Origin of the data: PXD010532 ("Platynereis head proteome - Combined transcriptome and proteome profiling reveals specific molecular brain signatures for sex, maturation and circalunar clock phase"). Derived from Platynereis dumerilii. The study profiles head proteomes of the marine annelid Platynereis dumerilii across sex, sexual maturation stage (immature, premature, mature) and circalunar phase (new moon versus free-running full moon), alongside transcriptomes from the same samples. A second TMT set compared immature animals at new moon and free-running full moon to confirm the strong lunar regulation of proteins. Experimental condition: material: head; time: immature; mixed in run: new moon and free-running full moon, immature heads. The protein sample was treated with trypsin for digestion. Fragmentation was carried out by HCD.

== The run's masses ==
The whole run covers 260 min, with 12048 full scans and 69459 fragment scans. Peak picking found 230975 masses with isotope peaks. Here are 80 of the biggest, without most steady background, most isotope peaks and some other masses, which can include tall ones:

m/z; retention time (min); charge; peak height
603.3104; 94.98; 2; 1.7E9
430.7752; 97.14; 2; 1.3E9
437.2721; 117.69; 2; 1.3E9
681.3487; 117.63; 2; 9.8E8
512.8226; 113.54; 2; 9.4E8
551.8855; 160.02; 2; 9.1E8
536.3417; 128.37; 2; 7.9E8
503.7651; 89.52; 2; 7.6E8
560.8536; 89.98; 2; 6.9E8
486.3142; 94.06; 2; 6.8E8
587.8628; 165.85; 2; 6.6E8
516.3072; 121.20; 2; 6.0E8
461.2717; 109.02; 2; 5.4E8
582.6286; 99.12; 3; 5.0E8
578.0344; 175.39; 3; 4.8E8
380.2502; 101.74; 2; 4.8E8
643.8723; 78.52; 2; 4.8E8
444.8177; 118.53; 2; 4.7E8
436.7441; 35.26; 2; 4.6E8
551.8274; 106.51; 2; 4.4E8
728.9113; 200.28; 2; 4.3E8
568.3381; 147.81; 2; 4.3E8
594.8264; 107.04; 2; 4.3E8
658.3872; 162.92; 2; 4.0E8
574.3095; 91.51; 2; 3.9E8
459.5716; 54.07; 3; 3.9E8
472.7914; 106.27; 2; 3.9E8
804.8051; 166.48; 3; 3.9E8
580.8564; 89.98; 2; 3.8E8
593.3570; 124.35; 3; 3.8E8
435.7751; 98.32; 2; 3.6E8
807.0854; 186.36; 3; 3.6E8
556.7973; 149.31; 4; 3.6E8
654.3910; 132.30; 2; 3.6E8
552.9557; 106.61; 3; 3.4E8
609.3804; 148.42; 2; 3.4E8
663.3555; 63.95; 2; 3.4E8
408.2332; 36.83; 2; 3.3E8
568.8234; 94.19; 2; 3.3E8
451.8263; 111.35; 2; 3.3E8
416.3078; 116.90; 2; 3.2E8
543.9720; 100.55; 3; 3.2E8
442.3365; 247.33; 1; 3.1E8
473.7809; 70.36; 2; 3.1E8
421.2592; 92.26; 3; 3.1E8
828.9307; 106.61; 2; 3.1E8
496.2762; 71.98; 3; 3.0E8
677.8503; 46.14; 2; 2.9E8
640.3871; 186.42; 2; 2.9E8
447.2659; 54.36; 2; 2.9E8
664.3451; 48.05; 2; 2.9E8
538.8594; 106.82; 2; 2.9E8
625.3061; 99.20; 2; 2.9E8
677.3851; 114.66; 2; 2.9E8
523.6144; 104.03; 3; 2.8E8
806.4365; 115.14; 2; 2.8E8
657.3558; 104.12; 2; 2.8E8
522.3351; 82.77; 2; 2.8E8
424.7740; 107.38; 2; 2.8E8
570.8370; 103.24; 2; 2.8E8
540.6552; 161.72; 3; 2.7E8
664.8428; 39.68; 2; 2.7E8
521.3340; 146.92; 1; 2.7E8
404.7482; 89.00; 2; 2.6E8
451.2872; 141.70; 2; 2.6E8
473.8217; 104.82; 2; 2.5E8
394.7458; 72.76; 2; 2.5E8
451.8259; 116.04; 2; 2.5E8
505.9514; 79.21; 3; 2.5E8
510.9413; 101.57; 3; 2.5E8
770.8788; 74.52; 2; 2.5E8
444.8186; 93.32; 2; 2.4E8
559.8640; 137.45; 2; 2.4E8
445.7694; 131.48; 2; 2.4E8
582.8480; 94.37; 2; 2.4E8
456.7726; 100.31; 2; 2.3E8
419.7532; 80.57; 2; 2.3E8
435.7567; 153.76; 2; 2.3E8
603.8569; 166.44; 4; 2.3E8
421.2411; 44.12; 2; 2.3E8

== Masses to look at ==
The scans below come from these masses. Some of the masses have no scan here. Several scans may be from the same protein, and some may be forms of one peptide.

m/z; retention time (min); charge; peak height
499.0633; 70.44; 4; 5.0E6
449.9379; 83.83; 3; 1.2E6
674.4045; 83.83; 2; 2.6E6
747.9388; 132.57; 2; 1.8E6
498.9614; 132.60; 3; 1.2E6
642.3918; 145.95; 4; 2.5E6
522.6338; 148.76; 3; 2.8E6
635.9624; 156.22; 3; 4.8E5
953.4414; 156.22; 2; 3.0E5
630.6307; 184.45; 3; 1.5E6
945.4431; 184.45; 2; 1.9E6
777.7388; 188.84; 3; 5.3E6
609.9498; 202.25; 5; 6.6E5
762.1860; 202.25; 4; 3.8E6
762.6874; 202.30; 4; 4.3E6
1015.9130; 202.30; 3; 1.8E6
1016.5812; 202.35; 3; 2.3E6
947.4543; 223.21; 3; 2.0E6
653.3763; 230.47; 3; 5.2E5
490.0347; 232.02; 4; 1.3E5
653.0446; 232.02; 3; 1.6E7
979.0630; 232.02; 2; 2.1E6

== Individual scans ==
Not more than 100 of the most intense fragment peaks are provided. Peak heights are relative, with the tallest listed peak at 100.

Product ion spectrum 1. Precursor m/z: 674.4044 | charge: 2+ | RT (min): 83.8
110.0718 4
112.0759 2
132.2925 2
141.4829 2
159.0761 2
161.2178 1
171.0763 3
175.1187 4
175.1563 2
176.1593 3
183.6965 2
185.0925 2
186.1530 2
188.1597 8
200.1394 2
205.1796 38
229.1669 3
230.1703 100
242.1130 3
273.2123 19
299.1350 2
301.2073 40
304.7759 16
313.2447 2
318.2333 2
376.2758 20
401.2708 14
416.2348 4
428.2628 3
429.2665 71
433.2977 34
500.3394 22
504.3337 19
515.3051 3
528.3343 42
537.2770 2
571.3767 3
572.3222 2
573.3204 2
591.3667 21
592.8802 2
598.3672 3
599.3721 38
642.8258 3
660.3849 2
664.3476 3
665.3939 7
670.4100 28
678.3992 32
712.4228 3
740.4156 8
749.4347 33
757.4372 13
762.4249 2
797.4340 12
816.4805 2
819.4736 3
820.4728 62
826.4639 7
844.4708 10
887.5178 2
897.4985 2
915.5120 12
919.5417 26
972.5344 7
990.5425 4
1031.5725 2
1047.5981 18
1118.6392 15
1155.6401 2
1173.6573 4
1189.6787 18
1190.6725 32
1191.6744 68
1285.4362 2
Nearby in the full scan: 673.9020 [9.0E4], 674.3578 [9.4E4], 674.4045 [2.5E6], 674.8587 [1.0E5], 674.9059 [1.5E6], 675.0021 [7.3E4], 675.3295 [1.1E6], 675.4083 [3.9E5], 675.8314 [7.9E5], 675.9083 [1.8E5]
Interpretation: (tmt)-AQVAASSAGK(tmt), 0.99
Explained peaks:
159.0761 → internal AS
230.1703 → whole tag
273.2123 → a1
301.2073 → b1
376.2758 → y1
401.2708 → a2
429.2665 → b2
433.2977 → y2
500.3394 → a3
504.3337 → y3
528.3343 → b3
571.3767 → a4
591.3667 → y4
599.3721 → b4
660.3849 → y5-H2O
665.3939 → precursor-H2O(2+)
670.4100 → b5
678.3992 → y5
740.4156 → b6-NH3
749.4347 → y6
757.4372 → b6
816.4805 → a7
820.4728 → y7
826.4639 → b7-H2O
844.4708 → b7
887.5178 → a8
897.4985 → b8-H2O
915.5120 → b8
919.5417 → y8
972.5344 → b9
1047.5981 → y9

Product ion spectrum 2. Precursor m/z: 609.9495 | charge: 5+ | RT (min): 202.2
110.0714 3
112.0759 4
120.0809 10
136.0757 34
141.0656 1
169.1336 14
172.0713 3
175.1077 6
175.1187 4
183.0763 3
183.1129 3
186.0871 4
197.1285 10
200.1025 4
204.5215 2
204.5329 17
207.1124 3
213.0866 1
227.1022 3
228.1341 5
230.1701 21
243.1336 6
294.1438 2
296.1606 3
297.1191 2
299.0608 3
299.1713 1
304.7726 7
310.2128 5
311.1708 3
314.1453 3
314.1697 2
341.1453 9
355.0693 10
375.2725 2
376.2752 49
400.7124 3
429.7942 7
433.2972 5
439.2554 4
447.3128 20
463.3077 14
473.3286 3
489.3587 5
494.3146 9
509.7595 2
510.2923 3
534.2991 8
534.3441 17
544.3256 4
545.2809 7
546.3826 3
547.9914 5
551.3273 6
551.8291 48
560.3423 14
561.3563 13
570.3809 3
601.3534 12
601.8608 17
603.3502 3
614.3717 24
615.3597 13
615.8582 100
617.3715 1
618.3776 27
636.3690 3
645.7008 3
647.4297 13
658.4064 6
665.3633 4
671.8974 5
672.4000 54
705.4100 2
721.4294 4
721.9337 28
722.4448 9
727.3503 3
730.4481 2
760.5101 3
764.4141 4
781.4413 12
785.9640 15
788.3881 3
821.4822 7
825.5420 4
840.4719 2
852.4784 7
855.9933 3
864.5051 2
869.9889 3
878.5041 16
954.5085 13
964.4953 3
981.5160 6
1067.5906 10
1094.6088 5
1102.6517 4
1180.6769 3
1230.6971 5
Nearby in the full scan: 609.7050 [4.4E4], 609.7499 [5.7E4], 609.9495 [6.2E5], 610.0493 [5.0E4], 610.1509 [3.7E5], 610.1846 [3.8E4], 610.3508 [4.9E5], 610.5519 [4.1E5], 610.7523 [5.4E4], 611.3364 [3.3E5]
Interpretation: (tmt)-K(tmt)GTLEDQIVQANPVLEAYGNAK(tmt), 0.99
Explained peaks:
136.0757 → imm(Y)
169.1336 → internal PV-CO
172.0713 → internal GN
186.0871 → internal AN
197.1285 → internal PV
200.1025 → internal QA
228.1341 → internal VQ
230.1701 → whole tag
243.1336 → internal LE
296.1606 → internal LEA-H2O
299.1713 → internal VQA
310.2128 → internal PVL
311.1708 → internal NPV
314.1453 → internal QAN
314.1697 → internal LEA
376.2752 → y1
429.7942 → b4(2+)
439.2554 → internal PVLE
447.3128 → y2
494.3146 → b5(2+)
510.2923 → internal PVLEA
544.3256 → y3-NH3
551.8291 → b6(2+)
561.3563 → y3
601.3534 → y4-NH3
615.8582 → b7(2+)
618.3776 → y4
672.4000 → b8(2+)
721.9337 → b9(2+)
764.4141 → y5-NH3
781.4413 → y5
785.9640 → b10(2+)
821.4822 → b11(2+)
852.4784 → y6
869.9889 → b12-NH3(2+)
878.5041 → b12(2+)
964.4953 → y7-NH3
981.5160 → y7
1094.6088 → y8
1102.6517 → b6

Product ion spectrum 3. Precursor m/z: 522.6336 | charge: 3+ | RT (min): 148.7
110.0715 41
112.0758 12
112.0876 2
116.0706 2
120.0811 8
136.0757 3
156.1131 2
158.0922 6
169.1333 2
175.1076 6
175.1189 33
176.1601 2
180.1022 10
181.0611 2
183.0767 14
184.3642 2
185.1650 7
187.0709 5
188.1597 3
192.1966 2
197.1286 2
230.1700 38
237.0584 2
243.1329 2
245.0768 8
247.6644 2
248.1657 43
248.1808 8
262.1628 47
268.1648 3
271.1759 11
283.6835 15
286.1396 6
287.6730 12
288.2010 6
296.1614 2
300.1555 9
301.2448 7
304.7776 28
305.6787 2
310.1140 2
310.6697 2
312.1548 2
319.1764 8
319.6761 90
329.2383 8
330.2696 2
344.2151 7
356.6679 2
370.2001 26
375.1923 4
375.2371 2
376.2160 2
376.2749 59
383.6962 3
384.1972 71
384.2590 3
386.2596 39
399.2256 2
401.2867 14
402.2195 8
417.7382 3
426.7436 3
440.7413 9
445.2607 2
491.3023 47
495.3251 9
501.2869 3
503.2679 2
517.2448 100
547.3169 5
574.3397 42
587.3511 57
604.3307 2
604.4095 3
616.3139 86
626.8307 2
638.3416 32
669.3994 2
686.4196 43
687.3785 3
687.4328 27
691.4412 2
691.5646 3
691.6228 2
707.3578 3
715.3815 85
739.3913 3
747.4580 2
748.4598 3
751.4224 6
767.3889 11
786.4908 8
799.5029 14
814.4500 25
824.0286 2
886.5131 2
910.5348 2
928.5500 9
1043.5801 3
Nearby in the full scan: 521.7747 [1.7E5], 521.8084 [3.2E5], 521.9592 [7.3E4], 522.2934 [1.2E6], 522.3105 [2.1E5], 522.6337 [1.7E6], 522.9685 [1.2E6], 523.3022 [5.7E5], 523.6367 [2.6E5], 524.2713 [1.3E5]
Interpretation: (tmt)-GDDVVVLM(ox)DK(tmt) as its M+1 isotope, 0.90
Explained peaks:
230.1700 → whole tag
287.6730 → y3-CH4SO(2+)
310.6697 → y3-H2O(2+)
319.6761 → y3(2+)
344.2151 → y4-CH4SO(2+)
376.2160 → y4(2+)
376.2749 → y1
402.2195 → b2
491.3023 → y2
517.2448 → b3
574.3397 → y3-CH4SO
616.3139 → b4
638.3416 → y3
715.3815 → b5
751.4224 → y4
786.4908 → y5-CH4SO
814.4500 → b6

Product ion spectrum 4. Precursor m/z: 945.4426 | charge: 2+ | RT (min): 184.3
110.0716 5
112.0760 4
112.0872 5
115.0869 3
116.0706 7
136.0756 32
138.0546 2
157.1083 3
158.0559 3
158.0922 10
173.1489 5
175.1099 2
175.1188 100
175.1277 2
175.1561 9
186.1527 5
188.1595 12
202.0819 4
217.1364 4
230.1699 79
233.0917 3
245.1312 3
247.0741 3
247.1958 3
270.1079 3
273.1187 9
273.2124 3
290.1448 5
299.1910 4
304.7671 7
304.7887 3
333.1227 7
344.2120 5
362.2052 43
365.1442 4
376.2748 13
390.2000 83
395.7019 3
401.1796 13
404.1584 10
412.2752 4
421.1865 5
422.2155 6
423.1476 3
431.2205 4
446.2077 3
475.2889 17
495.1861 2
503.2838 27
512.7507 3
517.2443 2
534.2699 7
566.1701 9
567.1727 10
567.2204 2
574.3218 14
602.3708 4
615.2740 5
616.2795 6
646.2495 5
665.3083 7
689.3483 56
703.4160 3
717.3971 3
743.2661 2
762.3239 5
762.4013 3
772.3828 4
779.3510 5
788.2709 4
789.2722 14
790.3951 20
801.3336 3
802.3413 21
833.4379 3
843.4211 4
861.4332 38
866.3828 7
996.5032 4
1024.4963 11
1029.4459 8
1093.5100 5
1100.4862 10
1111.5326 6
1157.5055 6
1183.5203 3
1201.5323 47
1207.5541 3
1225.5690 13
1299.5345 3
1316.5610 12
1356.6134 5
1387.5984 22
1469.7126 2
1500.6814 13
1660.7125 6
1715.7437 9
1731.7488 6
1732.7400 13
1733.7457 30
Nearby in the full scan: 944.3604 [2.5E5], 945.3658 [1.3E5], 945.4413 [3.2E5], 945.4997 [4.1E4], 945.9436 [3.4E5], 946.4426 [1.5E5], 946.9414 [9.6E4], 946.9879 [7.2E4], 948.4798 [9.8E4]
Interpretation: (tmt)-C(cam)IADTAYSNMLMDR, 0.99
Explained peaks:
112.0872 → imm(R-NH3)
136.0756 → imm(Y)
157.1083 → y1-H2O
158.0922 → y1-NH3
175.1188 → y1
202.0819 → internal SN
217.1364 → internal ML-CO
230.1699 → whole tag
245.1312 → internal ML
247.0741 → internal MD
273.1187 → y2-NH3
290.1448 → y2
333.1227 → internal SNM
362.2052 → a1
365.1442 → internal YSN
390.2000 → b1
404.1584 → y3-NH3
421.1865 → y3
446.2077 → internal SNML
475.2889 → a2
503.2838 → b2
517.2443 → y4-NH3
534.2699 → y4
574.3218 → b3
665.3083 → y5
689.3483 → b4
762.3239 → y6-NH3
762.4013 → a5
772.3828 → b5-H2O
779.3510 → y6
790.3951 → b5
833.4379 → a6
843.4211 → b6-H2O
861.4332 → b6
866.3828 → y7
996.5032 → a7
1024.4963 → b7
1029.4459 → y8
1093.5100 → b8-H2O
1100.4862 → y9
1111.5326 → b8
1183.5203 → y10-H2O
1201.5323 → y10
1207.5541 → b9-H2O
1225.5690 → b9
1299.5345 → y11-NH3
1316.5610 → y11
1356.6134 → b10
1387.5984 → y12
1500.6814 → y13

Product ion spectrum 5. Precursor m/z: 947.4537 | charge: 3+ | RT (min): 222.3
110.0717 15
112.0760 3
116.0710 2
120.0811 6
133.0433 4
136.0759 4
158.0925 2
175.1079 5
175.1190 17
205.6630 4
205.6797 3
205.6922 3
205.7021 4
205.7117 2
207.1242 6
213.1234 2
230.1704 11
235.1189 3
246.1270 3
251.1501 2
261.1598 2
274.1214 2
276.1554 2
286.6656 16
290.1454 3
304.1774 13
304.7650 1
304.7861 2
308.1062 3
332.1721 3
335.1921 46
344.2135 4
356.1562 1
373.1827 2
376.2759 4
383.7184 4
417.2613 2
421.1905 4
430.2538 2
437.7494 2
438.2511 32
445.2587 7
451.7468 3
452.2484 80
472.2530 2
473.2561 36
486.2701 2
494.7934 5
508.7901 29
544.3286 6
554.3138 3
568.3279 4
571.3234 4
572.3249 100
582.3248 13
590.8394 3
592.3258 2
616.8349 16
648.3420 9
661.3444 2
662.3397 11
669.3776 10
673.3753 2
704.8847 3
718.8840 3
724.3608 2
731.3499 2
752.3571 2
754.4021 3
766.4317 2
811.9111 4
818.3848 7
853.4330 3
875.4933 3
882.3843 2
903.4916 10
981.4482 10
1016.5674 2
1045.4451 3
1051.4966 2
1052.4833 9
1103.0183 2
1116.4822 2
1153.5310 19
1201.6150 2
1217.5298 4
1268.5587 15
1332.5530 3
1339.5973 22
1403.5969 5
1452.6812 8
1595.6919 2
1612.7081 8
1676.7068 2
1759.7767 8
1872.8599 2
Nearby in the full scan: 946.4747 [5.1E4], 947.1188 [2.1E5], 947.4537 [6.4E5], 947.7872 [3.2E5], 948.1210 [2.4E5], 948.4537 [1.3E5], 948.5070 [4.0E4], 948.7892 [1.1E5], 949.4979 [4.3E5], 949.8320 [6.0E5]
Interpretation: (tmt)-NEVPPHLFC(cam)IADTAYSNM(ox)LMDR as its M+1 isotope, 0.95
Explained peaks:
110.0717 → imm(H)
120.0811 → imm(F)
133.0433 → imm(C(cam))
136.0759 → imm(Y)
158.0925 → y1-NH3
175.1190 → y1
207.1242 → internal PH-CO
230.1704 → whole tag
235.1189 → internal PH
246.1270 → internal C(cam)I-CO
251.1501 → internal HL
261.1598 → internal LF
274.1214 → internal C(cam)I
290.1454 → y2
308.1062 → internal FC(cam)
332.1721 → internal PPH
344.2135 → b1
421.1905 → y3
445.2587 → a2
452.2484 → b6(2+)
473.2561 → b2
508.7901 → b7(2+)
544.3286 → a3
554.3138 → b3-H2O
572.3249 → b3
582.3248 → b8(2+)
592.3258 → internal PPHLF
662.3397 → b9(2+)
669.3776 → b4
718.8840 → b10(2+)
731.3499 → y6-CH4SO
752.3571 → internal PPHLFC(cam)
754.4021 → b11(2+)
766.4317 → b5
811.9111 → b12(2+)
818.3848 → y7-CH4SO
853.4330 → b13-H2O(2+)
875.4933 → a6
882.3843 → y7
903.4916 → b6
981.4482 → y8-CH4SO
1016.5674 → b7
1045.4451 → y8
1052.4833 → y9-CH4SO
1116.4822 → y9
1153.5310 → y10-CH4SO
1217.5298 → y10
1268.5587 → y11-CH4SO
1332.5530 → y11
1339.5973 → y12-CH4SO
1403.5969 → y12
1452.6812 → y13-CH4SO
1612.7081 → y14-CH4SO
1676.7068 → y14
1759.7767 → y15-CH4SO
1872.8599 → y16-CH4SO

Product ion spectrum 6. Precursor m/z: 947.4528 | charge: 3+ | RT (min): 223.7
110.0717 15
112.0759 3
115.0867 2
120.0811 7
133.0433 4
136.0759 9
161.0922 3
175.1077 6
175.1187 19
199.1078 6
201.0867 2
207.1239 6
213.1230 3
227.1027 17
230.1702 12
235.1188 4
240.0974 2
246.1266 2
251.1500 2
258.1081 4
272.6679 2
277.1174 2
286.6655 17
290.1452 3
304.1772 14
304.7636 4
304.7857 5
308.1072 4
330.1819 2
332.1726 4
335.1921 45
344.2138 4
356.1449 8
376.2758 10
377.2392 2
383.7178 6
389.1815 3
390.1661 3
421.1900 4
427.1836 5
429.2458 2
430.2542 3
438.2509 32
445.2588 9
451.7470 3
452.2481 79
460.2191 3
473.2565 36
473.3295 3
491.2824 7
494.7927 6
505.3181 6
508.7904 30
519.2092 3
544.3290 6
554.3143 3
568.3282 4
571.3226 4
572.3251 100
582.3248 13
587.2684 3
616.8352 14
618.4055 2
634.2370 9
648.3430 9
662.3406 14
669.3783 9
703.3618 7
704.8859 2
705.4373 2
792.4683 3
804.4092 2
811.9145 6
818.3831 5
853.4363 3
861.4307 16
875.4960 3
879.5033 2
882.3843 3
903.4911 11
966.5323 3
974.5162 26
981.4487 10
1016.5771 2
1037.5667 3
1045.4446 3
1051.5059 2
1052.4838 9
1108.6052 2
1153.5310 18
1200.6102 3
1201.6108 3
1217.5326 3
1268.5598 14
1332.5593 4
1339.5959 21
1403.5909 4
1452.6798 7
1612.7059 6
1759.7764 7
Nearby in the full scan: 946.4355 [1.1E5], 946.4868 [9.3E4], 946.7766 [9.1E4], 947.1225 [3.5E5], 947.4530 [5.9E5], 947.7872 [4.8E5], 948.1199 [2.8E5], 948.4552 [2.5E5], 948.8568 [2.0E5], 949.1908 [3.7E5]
Interpretation: (tmt)-NEVPPHLFC(cam)IADTAYSNM(ox)LMDR as its M+1 isotope, 0.90; alternatively (tmt)-NEVPPHLFC(cam)IADTAYSNMLM(ox)DR as its M+1 isotope, 0.05
The site of the modification is ambiguous.
Explained peaks (best match):
110.0717 → imm(H)
120.0811 → imm(F)
133.0433 → imm(C(cam))
136.0759 → imm(Y)
175.1187 → y1
207.1239 → internal PH-CO
230.1702 → whole tag
235.1188 → internal PH
251.1500 → internal HL
290.1452 → y2
308.1072 → internal FC(cam)
332.1726 → internal PPH
344.2138 → b1
421.1900 → y3
445.2588 → a2
452.2481 → b6(2+)
473.2565 → b2
508.7904 → b7(2+)
544.3290 → a3
554.3143 → b3-H2O
572.3251 → b3
582.3248 → b8(2+)
662.3406 → b9(2+)
669.3783 → b4
811.9145 → b12(2+)
818.3831 → y7-CH4SO
853.4363 → b13-H2O(2+)
875.4960 → a6
882.3843 → y7
903.4911 → b6
981.4487 → y8-CH4SO
1016.5771 → b7
1045.4446 → y8
1052.4838 → y9-CH4SO
1153.5310 → y10-CH4SO
1217.5326 → y10
1268.5598 → y11-CH4SO
1332.5593 → y11
1339.5959 → y12-CH4SO
1403.5909 → y12
1452.6798 → y13-CH4SO
1612.7059 → y14-CH4SO
1759.7764 → y15-CH4SO

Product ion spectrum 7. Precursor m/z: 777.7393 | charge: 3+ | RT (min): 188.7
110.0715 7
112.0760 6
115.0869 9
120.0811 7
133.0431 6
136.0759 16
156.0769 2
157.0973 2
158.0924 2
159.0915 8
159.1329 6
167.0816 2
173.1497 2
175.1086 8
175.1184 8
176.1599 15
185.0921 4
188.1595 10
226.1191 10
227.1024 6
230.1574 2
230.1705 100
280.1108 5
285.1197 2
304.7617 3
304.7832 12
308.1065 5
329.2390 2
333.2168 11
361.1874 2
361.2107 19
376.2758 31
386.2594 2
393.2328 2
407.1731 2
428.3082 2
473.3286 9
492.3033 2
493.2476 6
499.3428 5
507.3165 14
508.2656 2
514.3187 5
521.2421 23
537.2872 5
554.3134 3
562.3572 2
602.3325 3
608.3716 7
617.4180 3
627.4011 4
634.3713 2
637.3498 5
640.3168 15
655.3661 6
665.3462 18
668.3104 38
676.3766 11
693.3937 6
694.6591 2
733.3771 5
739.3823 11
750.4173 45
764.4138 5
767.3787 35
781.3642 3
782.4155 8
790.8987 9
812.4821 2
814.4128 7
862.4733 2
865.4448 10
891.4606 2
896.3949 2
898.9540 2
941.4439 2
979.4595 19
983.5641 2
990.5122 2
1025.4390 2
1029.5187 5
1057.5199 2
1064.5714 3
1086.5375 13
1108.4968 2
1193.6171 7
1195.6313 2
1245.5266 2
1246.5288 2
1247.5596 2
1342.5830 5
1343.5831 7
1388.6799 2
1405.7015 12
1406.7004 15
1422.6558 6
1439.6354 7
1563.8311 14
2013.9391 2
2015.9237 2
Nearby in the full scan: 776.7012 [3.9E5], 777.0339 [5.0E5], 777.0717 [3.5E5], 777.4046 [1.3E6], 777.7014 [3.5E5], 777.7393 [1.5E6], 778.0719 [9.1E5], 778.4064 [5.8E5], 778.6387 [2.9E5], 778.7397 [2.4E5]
Interpretation: (tmt)-MC(cam)FVPDEK(tmt)DGWMK(tmt) as its M+1 isotope, 0.99
Explained peaks:
120.0811 → imm(F)
133.0431 → imm(C(cam))
159.0915 → imm(W)
230.1705 → whole tag
280.1108 → internal C(cam)F-CO
308.1065 → internal C(cam)F
333.2168 → a1
361.2107 → b1
376.2758 → y1
407.1731 → internal C(cam)FV
493.2476 → a2
507.3165 → y2
521.2421 → b2
602.3325 → internal DEK(tmt)
640.3168 → a3
668.3104 → b3
676.3766 → y7(2+)
693.3937 → y3
733.3771 → b8(2+)
739.3823 → a4
750.4173 → y4
767.3787 → b4
782.4155 → y9(2+)
790.8987 → b9(2+)
814.4128 → internal PDEK(tmt)D
865.4448 → y5
979.4595 → b6
1108.4968 → b7
1563.8311 → y9

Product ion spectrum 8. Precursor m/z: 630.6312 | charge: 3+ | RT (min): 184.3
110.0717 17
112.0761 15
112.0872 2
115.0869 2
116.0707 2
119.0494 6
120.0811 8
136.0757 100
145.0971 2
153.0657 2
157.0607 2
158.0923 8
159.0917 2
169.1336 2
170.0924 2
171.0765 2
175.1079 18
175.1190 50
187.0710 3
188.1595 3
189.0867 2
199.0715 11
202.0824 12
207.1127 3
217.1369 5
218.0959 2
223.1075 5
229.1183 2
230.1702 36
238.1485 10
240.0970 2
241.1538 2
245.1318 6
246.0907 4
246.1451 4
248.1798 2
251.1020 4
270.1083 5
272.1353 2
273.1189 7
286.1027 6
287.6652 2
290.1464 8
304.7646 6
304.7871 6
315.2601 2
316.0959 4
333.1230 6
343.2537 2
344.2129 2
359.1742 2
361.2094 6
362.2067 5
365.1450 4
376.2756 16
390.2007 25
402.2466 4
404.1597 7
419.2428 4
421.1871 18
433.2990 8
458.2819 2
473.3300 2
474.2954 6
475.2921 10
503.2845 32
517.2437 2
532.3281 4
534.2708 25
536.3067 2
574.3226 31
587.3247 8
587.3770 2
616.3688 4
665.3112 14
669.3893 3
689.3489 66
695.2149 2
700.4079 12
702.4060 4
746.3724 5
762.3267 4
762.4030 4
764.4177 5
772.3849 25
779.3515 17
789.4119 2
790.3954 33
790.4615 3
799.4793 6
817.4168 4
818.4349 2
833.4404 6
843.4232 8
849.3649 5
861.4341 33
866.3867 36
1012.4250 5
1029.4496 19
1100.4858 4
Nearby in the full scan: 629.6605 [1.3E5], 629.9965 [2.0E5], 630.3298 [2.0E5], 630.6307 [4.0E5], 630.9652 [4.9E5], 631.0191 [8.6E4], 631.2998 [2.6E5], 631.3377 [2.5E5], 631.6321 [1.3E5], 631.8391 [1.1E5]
The same neutral mass as scan 4, in a different charge state and at about the same time. Shared peaks include that scan's y2, y3, y4, y5, y6, y7, y8 and y9.
Interpretation: (tmt)-C(cam)IADTAYSNMLMDR, 0.99
Explained peaks:
112.0872 → imm(R-NH3)
136.0757 → imm(Y)
158.0923 → y1-NH3
175.1190 → y1
187.0710 → internal AD
202.0824 → internal SN
217.1369 → internal ML-CO
218.0959 → internal NM-CO
223.1075 → internal YS-CO
230.1702 → whole tag
245.1318 → internal ML
246.0907 → internal NM
251.1020 → internal YS
272.1353 → y2-H2O
273.1189 → y2-NH3
290.1464 → y2
333.1230 → internal SNM
359.1742 → internal NML
362.2067 → a1
365.1450 → internal YSN
390.2007 → b1
404.1597 → y3-NH3
421.1871 → y3
475.2921 → a2
503.2845 → b2
517.2437 → y4-NH3
534.2708 → y4
574.3226 → b3
665.3112 → y5
689.3489 → b4
762.3267 → y6-NH3
762.4030 → a5
772.3849 → b5-H2O
779.3515 → y6
790.3954 → b5
833.4404 → a6
843.4232 → b6-H2O
849.3649 → y7-NH3
861.4341 → b6
866.3867 → y7
1012.4250 → y8-NH3
1029.4496 → y8
1100.4858 → y9

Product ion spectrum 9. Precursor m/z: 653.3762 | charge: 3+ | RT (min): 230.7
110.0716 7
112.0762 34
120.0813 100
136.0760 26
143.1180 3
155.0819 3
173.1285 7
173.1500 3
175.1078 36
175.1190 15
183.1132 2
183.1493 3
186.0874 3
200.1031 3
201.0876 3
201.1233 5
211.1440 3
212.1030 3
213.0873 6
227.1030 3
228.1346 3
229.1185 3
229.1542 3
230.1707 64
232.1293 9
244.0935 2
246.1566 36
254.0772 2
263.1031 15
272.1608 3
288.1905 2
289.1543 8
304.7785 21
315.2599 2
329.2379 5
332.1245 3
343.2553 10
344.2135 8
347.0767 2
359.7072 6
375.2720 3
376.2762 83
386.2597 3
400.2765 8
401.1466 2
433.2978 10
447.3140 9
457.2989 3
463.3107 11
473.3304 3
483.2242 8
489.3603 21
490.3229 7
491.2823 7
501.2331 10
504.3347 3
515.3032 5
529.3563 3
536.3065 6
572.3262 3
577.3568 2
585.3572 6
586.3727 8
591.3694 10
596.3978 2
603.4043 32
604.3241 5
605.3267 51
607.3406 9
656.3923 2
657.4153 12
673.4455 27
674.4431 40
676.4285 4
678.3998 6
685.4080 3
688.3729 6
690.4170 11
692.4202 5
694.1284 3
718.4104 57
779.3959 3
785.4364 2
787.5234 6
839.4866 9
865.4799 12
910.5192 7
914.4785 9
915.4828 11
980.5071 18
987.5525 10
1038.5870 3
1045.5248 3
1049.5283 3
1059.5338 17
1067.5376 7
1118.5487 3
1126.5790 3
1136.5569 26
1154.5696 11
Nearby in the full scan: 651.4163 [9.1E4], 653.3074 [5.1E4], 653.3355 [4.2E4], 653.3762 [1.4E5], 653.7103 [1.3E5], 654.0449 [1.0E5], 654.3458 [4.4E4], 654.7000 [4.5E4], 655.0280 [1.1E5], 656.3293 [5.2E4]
Interpretation: (tmt)-VISYFAQVAASSAGK(tmt) as its M+1 isotope, 0.99
Explained peaks:
120.0813 → imm(F)
136.0760 → imm(Y)
230.1707 → whole tag
329.2379 → b1
376.2762 → y1
433.2978 → y2
504.3347 → y3
515.3032 → y9-H2O(2+)
529.3563 → b3
591.3694 → y4
678.3998 → y5
692.4202 → b4
839.4866 → b5
910.5192 → b6
1038.5870 → b7

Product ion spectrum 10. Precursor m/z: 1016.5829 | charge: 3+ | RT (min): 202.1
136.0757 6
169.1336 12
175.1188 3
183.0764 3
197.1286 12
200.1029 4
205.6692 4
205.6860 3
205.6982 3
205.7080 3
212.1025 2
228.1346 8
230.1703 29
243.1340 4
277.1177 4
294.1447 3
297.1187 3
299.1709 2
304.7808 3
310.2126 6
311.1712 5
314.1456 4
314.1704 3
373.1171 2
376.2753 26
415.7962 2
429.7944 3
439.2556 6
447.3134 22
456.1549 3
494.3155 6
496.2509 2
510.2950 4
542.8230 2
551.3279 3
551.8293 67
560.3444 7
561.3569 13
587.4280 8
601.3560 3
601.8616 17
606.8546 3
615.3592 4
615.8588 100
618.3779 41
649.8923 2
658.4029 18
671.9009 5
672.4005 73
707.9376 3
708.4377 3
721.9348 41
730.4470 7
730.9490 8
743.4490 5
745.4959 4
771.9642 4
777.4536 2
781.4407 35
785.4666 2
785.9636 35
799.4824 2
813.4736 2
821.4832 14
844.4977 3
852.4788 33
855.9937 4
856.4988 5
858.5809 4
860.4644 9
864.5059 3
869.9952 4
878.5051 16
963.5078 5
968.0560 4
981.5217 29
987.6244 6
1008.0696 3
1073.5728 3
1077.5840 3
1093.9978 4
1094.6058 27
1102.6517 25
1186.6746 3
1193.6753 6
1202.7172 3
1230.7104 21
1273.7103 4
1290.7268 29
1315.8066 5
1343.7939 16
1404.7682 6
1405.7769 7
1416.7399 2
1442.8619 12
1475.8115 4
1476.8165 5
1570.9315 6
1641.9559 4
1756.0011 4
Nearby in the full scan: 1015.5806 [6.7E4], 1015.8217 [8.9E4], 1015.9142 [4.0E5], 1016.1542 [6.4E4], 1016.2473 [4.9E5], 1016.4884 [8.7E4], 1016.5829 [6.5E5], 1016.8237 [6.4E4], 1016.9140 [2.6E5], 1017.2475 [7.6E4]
Interpretation: (tmt)-K(tmt)GTLEDQIVQANPVLEAYGNAK(tmt) as its M+2 isotope, 0.99
Explained peaks:
136.0757 → imm(Y)
169.1336 → internal PV-CO
197.1286 → internal PV
200.1029 → internal QA
212.1025 → internal NP
228.1346 → internal VQ
230.1703 → whole tag
243.1340 → internal LE
299.1709 → internal VQA
310.2126 → internal PVL
311.1712 → internal NPV
314.1456 → internal QAN
314.1704 → internal LEA
376.2753 → y1
429.7944 → b4(2+)
439.2556 → internal PVLE
447.3134 → y2
494.3155 → b5(2+)
510.2950 → internal PVLEA
542.8230 → b6-H2O(2+)
551.8293 → b6(2+)
561.3569 → y3
587.4280 → b1
601.3560 → y4-NH3
606.8546 → b7-H2O(2+)
615.8588 → b7(2+)
618.3779 → y4
672.4005 → b8(2+)
721.9348 → b9(2+)
745.4959 → b3
777.4536 → b10-NH3(2+)
781.4407 → y5
785.9636 → b10(2+)
821.4832 → b11(2+)
852.4788 → y6
858.5809 → b4
869.9952 → b12-NH3(2+)
878.5051 → b12(2+)
963.5078 → y7-H2O
968.0560 → b14-NH3(2+)
981.5217 → y7
987.6244 → b5
1077.5840 → y8-NH3
1094.6058 → y8
1102.6517 → b6
1193.6753 → y9
1202.7172 → a7
1230.7104 → b7
1273.7103 → y10-NH3
1290.7268 → y10
1315.8066 → a8
1343.7939 → b8
1404.7682 → y11
1405.7769 → y11 isotope
1442.8619 → b9
1475.8115 → y12
1476.8165 → y12 isotope
1570.9315 → b10
1641.9559 → b11
1756.0011 → b12

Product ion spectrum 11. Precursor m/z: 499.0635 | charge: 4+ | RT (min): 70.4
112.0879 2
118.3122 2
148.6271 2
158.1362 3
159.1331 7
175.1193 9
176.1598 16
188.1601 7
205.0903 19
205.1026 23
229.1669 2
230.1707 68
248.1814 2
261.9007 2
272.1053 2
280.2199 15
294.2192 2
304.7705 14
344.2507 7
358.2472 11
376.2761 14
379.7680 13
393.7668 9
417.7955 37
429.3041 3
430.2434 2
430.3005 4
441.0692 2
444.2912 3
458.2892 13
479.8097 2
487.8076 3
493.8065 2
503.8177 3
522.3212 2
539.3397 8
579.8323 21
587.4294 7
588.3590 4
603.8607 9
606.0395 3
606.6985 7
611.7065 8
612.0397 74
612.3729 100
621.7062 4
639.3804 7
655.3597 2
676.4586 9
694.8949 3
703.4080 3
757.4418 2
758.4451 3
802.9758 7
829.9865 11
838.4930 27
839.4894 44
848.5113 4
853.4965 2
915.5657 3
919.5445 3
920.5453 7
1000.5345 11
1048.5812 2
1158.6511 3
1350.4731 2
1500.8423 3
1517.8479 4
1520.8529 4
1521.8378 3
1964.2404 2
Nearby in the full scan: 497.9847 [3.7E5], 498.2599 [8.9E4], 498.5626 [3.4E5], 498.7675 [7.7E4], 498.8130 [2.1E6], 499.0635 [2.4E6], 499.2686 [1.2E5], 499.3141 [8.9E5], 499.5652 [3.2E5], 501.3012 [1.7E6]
Interpretation: (tmt)-K(tmt)QAEAGDTK(tmt)K(tmt) as its M+1 isotope, 0.99
Explained peaks:
230.1707 → whole tag
294.2192 → b1(2+)
358.2472 → b2(2+)
376.2761 → y1
393.7668 → b3(2+)
417.7955 → y3(2+)
458.2892 → b4(2+)
493.8065 → b5(2+)
503.8177 → y5(2+)
522.3212 → b6(2+)
539.3397 → y6(2+)
579.8323 → b7(2+)
587.4294 → b1
603.8607 → y7(2+)
639.3804 → y8(2+)
694.8949 → y9-NH3(2+)
703.4080 → y9(2+)
915.5657 → b4
1158.6511 → b7

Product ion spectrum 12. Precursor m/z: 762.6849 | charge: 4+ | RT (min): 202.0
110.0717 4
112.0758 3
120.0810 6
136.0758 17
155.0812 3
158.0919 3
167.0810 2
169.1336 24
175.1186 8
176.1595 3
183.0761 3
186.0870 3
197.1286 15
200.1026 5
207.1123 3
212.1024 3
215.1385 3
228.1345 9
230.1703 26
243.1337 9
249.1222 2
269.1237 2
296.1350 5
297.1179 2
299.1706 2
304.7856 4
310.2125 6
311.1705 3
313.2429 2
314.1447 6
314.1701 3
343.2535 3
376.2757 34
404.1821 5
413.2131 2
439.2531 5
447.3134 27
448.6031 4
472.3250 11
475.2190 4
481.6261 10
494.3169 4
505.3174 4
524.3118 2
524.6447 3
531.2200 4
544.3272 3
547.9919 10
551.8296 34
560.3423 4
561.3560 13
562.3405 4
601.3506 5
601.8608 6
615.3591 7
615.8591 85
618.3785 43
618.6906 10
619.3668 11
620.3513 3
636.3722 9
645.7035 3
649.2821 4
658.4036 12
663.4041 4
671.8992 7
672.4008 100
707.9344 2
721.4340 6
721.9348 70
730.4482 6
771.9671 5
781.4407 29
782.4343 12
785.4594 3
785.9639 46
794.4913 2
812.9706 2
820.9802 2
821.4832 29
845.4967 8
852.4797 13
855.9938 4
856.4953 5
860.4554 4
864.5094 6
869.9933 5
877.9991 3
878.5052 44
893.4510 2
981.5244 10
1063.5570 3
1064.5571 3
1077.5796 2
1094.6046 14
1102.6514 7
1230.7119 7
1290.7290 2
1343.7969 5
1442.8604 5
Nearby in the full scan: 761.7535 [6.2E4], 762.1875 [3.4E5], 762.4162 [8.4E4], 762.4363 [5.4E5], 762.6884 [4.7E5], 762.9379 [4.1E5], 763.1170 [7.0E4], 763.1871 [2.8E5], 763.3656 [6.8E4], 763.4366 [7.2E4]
Interpretation: (tmt)-K(tmt)GTLEDQIVQANPVLEAYGNAK(tmt) as its M+2 isotope, 0.98
Explained peaks:
136.0758 → imm(Y)
158.0919 → internal AN-CO
169.1336 → internal PV-CO
186.0870 → internal AN
197.1286 → internal PV
200.1026 → internal QA
212.1024 → internal NP
215.1385 → internal TL
228.1345 → internal VQ
230.1703 → whole tag
243.1337 → internal LE
299.1706 → internal VQA
310.2125 → internal PVL
311.1705 → internal NPV
314.1447 → internal QAN
314.1701 → internal LEA
376.2757 → y1
413.2131 → internal VQAN
439.2531 → internal PVLE
447.3134 → y2
494.3169 → b5(2+)
544.3272 → y3-NH3
551.8296 → b6(2+)
561.3560 → y3
601.3506 → y4-NH3
615.8591 → b7(2+)
618.3785 → y4
672.4008 → b8(2+)
721.9348 → b9(2+)
781.4407 → y5
785.9639 → b10(2+)
812.9706 → b11-NH3(2+)
821.4832 → b11(2+)
852.4797 → y6
869.9933 → b12-NH3(2+)
878.5052 → b12(2+)
981.5244 → y7
1077.5796 → y8-NH3
1094.6046 → y8
1102.6514 → b6
1230.7119 → b7
1290.7290 → y10
1343.7969 → b8
1442.8604 → b9

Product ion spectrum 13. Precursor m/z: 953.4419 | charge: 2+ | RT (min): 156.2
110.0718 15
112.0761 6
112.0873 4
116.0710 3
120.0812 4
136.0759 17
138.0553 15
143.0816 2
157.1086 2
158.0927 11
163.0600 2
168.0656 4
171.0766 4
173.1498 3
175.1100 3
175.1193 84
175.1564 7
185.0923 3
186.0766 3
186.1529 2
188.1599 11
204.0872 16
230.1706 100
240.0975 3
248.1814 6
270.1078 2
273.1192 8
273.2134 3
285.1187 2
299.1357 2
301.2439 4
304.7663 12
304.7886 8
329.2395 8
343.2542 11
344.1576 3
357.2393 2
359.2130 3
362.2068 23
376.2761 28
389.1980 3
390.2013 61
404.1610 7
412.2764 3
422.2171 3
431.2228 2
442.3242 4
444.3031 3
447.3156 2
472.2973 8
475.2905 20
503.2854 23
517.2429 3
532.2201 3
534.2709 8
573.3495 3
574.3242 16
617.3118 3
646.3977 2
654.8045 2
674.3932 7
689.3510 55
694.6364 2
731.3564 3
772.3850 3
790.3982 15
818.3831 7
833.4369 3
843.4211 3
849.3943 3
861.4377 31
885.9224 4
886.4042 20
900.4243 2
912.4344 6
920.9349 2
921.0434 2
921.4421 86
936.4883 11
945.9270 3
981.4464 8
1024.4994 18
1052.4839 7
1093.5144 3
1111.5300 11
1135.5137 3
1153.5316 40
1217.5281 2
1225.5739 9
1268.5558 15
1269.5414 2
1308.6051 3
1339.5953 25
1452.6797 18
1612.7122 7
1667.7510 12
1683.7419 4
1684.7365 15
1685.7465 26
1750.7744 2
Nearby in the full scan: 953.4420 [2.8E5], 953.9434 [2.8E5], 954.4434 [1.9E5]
Compared with scan 8, this peptide measures about 16.00 Da heavier. Shared peaks include scan 8's b1, b2, b3, b4, b5, b6, y1 and y4.
Interpretation: (tmt)-C(cam)IADTAYSNM(ox)LMDR, 0.99
Explained peaks:
112.0873 → imm(R-NH3)
136.0759 → imm(Y)
157.1086 → y1-H2O
158.0927 → y1-NH3
175.1193 → y1
230.1706 → whole tag
273.1192 → y2-NH3
362.2068 → a1
390.2013 → b1
404.1610 → y3-NH3
475.2905 → a2
503.2854 → b2
517.2429 → y4-NH3
534.2709 → y4
574.3242 → b3
617.3118 → y5-CH4SO
689.3510 → b4
731.3564 → y6-CH4SO
772.3850 → b5-H2O
790.3982 → b5
818.3831 → y7-CH4SO
833.4369 → a6
843.4211 → b6-H2O
861.4377 → b6
921.4421 → precursor-CH4SO(2+)
981.4464 → y8-CH4SO
1024.4994 → b7
1052.4839 → y9-CH4SO
1093.5144 → b8-H2O
1111.5300 → b8
1153.5316 → y10-CH4SO
1217.5281 → y10
1225.5739 → b9
1268.5558 → y11-CH4SO
1308.6051 → b10-CH4SO
1339.5953 → y12-CH4SO
1452.6797 → y13-CH4SO

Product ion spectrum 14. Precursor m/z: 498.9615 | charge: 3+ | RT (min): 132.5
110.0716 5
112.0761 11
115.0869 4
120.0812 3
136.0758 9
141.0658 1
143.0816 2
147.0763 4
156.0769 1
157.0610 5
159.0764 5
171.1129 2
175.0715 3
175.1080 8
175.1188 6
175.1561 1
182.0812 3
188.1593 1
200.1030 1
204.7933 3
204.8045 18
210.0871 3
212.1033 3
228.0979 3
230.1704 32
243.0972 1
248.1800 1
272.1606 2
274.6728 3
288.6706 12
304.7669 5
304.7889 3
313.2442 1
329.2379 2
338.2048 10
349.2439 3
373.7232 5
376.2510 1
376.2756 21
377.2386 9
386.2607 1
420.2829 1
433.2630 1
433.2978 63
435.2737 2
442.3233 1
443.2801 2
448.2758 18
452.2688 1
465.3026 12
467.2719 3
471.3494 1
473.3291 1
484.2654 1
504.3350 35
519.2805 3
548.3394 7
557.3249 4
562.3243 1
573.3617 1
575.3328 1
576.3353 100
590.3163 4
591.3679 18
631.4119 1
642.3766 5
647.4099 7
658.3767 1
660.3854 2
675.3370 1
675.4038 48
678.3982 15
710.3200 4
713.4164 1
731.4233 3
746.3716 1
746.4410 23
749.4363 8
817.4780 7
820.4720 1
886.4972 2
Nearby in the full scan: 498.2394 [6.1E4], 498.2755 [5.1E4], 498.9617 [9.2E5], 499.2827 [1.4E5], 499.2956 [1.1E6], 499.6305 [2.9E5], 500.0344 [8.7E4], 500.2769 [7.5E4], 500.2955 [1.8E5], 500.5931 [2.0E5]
Compared with scan 1, the neutral mass is about 147.07 Da heavier. Shared peaks include scan 1's y1, y2, y3, y4, y5, y6 and y7. Moved by the same mass: scan 1's b1 to 448.2758 (b2 here), b2 to 576.3353 (b3 here), b3 to 675.4038 (b4 here), b4 to 746.4410 (b5 here), b5 to 817.4780 (b6 here).
Interpretation: (tmt)-FAQVAASSAGK(tmt), 0.99
Explained peaks:
115.0869 → internal AA-CO
120.0812 → imm(F)
141.0658 → internal AS-H2O
143.0816 → internal AA
147.0763 → internal SS-CO
157.0610 → internal SS-H2O
159.0764 → internal AS
171.1129 → internal VA
175.0715 → internal SS
200.1030 → internal AQ
230.1704 → whole tag
349.2439 → a1
376.2756 → y1
377.2386 → b1
420.2829 → a2
433.2978 → y2
448.2758 → b2
504.3350 → y3
548.3394 → a3
573.3617 → y4-H2O
576.3353 → b3
591.3679 → y4
647.4099 → a4
658.3767 → b4-NH3
660.3854 → y5-H2O
675.4038 → b4
678.3982 → y5
731.4233 → y6-H2O
746.4410 → b5
749.4363 → y6
817.4780 → b6
820.4720 → y7
886.4972 → b7-H2O

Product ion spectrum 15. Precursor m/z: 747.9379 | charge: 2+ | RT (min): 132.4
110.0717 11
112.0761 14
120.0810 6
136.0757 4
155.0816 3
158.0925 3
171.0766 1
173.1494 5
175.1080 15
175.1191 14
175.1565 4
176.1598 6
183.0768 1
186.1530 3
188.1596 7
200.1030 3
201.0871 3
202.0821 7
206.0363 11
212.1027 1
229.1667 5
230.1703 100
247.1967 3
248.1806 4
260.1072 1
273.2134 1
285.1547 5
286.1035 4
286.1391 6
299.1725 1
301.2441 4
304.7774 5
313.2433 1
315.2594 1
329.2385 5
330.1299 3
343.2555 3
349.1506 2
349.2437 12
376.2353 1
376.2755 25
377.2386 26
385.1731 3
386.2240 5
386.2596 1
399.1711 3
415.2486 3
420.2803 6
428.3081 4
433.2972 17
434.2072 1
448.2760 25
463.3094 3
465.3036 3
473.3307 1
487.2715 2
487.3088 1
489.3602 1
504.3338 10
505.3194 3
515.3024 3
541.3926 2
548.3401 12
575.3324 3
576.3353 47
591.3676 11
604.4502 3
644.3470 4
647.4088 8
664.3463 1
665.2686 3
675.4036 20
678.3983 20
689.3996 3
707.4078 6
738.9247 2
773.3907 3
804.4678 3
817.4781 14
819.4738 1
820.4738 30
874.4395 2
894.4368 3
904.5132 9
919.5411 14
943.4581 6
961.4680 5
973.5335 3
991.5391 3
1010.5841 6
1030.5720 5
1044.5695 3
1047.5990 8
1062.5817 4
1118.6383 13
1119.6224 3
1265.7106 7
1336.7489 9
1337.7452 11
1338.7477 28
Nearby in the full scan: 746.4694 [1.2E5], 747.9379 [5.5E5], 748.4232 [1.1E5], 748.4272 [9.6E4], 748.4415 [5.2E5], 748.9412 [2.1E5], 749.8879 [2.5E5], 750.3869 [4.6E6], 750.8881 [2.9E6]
The same neutral mass as scan 14, at another charge and at about the same time. Shared peaks include that scan's b4, b6, y1, y2, y3, y4, y5 and y7.
Interpretation: (tmt)-FAQVAASSAGK(tmt), 0.99
Explained peaks:
120.0810 → imm(F)
200.1030 → internal AQ
230.1703 → whole tag
299.1725 → internal AQV
349.2437 → a1
376.2755 → y1
377.2386 → b1
420.2803 → a2
433.2972 → y2
448.2760 → b2
487.3088 → y3-NH3
504.3338 → y3
515.3024 → y9-H2O(2+)
548.3401 → a3
576.3353 → b3
591.3676 → y4
647.4088 → a4
675.4036 → b4
678.3983 → y5
817.4781 → b6
820.4738 → y7
904.5132 → b7
919.5411 → y8
973.5335 → b8-H2O
991.5391 → b8
1030.5720 → y9-NH3
1044.5695 → b9-H2O
1047.5990 → y9
1062.5817 → b9
1118.6383 → y10

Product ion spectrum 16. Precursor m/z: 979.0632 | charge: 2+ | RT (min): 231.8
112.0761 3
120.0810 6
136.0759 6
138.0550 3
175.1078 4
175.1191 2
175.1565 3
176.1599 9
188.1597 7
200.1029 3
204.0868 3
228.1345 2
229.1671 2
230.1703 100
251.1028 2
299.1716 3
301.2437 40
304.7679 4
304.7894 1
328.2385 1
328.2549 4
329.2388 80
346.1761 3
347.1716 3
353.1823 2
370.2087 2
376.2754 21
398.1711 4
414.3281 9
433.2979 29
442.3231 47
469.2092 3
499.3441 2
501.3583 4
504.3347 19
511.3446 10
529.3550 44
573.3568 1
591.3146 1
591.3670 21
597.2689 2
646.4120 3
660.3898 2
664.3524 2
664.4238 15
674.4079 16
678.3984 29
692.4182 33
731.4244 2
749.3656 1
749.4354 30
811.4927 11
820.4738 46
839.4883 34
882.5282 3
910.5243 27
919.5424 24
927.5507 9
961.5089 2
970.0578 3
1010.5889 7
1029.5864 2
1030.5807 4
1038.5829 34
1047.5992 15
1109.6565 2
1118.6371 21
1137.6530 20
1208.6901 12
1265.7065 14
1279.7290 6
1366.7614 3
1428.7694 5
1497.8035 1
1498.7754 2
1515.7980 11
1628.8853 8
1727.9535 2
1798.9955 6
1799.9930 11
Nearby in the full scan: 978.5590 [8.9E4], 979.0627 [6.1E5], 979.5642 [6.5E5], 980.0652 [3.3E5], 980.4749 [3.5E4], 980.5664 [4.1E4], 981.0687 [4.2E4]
Relative to scan 14, this peptide measures about 462.25 Da heavier. Shared peaks include scan 14's y1, y2, y3, y4, y5, y6 and y7. Moved by the same mass: that scan's b1 to 839.4883 (b5 here), b2 to 910.5243 (b6 here), b3 to 1038.5829 (b7 here), b4 to 1137.6530 (b8 here), b5 to 1208.6901 (b9 here).
Interpretation: (tmt)-VISYFAQVAASSAGK(tmt), 0.99
Explained peaks:
120.0810 → imm(F)
136.0759 → imm(Y)
200.1029 → internal AQ
228.1345 → internal QV
230.1703 → whole tag
251.1028 → internal SY
299.1716 → internal AQV
301.2437 → a1
329.2388 → b1
347.1716 → internal FAQ
370.2087 → internal AQVA
376.2754 → y1
398.1711 → internal SYF
414.3281 → a2
433.2979 → y2
442.3231 → b2
469.2092 → internal SYFA
501.3583 → a3
504.3347 → y3
511.3446 → b3-H2O
529.3550 → b3
573.3568 → y4-H2O
591.3670 → y4
660.3898 → y5-H2O
664.4238 → a4
674.4079 → b4-H2O
678.3984 → y5
692.4182 → b4
731.4244 → y6-H2O
749.4354 → y6
811.4927 → a5
820.4738 → y7
839.4883 → b5
882.5282 → a6
910.5243 → b6
919.5424 → y8
970.0578 → precursor-H2O(2+)
1010.5889 → a7
1029.5864 → y9-H2O
1030.5807 → y9-NH3
1038.5829 → b7
1047.5992 → y9
1109.6565 → a8
1118.6371 → y10
1137.6530 → b8
1208.6901 → b9
1265.7065 → y11
1279.7290 → b10
1366.7614 → b11
1428.7694 → y12
1497.8035 → y13-H2O
1498.7754 → y13-NH3
1515.7980 → y13
1628.8853 → y14

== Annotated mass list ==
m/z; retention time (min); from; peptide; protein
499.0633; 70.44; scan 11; (tmt)-K(tmt)QAEAGDTK(tmt)K(tmt) as its M+1 isotope; Myosin (A0A023PPQ5)
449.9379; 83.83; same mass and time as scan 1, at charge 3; (tmt)-AQVAASSAGK(tmt); Myosin (A0A023PPQ5)
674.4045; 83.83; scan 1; (tmt)-AQVAASSAGK(tmt); Myosin (A0A023PPQ5)
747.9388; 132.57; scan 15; (tmt)-FAQVAASSAGK(tmt); Myosin (A0A023PPQ5)
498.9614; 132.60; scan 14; (tmt)-FAQVAASSAGK(tmt); Myosin (A0A023PPQ5)
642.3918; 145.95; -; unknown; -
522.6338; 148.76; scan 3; (tmt)-GDDVVVLM(ox)DK(tmt) as its M+1 isotope; Myosin (A0A023PPQ5)
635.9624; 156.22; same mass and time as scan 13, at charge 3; (tmt)-C(cam)IADTAYSNM(ox)LMDR; Myosin (A0A023PPQ5)
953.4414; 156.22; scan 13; (tmt)-C(cam)IADTAYSNM(ox)LMDR; Myosin (A0A023PPQ5)
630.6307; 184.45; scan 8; (tmt)-C(cam)IADTAYSNMLMDR; Myosin (A0A023PPQ5)
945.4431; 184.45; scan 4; (tmt)-C(cam)IADTAYSNMLMDR; Myosin (A0A023PPQ5)
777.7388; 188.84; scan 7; (tmt)-MC(cam)FVPDEK(tmt)DGWMK(tmt) as its M+1 isotope; Myosin (A0A023PPQ5)
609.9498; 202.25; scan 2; (tmt)-K(tmt)GTLEDQIVQANPVLEAYGNAK(tmt); Myosin (A0A023PPQ5)
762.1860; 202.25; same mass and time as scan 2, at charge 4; (tmt)-K(tmt)GTLEDQIVQANPVLEAYGNAK(tmt); Myosin (A0A023PPQ5)
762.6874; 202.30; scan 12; (tmt)-K(tmt)GTLEDQIVQANPVLEAYGNAK(tmt) as its M+2 isotope; Myosin (A0A023PPQ5)
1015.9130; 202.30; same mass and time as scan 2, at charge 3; (tmt)-K(tmt)GTLEDQIVQANPVLEAYGNAK(tmt); Myosin (A0A023PPQ5)
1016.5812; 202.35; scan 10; (tmt)-K(tmt)GTLEDQIVQANPVLEAYGNAK(tmt) as its M+2 isotope; Myosin (A0A023PPQ5)
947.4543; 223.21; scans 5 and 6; (tmt)-NEVPPHLFC(cam)IADTAYSNM(ox)LMDR as its M+1 isotope; Myosin (A0A023PPQ5)
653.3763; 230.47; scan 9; (tmt)-VISYFAQVAASSAGK(tmt) as its M+1 isotope; Myosin (A0A023PPQ5)
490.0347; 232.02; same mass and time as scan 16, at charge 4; (tmt)-VISYFAQVAASSAGK(tmt); Myosin (A0A023PPQ5)
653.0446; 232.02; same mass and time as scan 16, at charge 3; (tmt)-VISYFAQVAASSAGK(tmt); Myosin (A0A023PPQ5)
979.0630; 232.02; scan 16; (tmt)-VISYFAQVAASSAGK(tmt); Myosin (A0A023PPQ5)

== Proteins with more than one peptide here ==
- Scans 1, 2, 3, 4, 5, 6, 7, 8, 9, 10, 11, 12, 13, 14, 15 and 16: 9 peptides of Myosin (A0A023PPQ5, Platynereis dumerilii). These scans cover residues 23-45, 53-62, 145-166, 188-202 and 212-233 of its 1952 residues.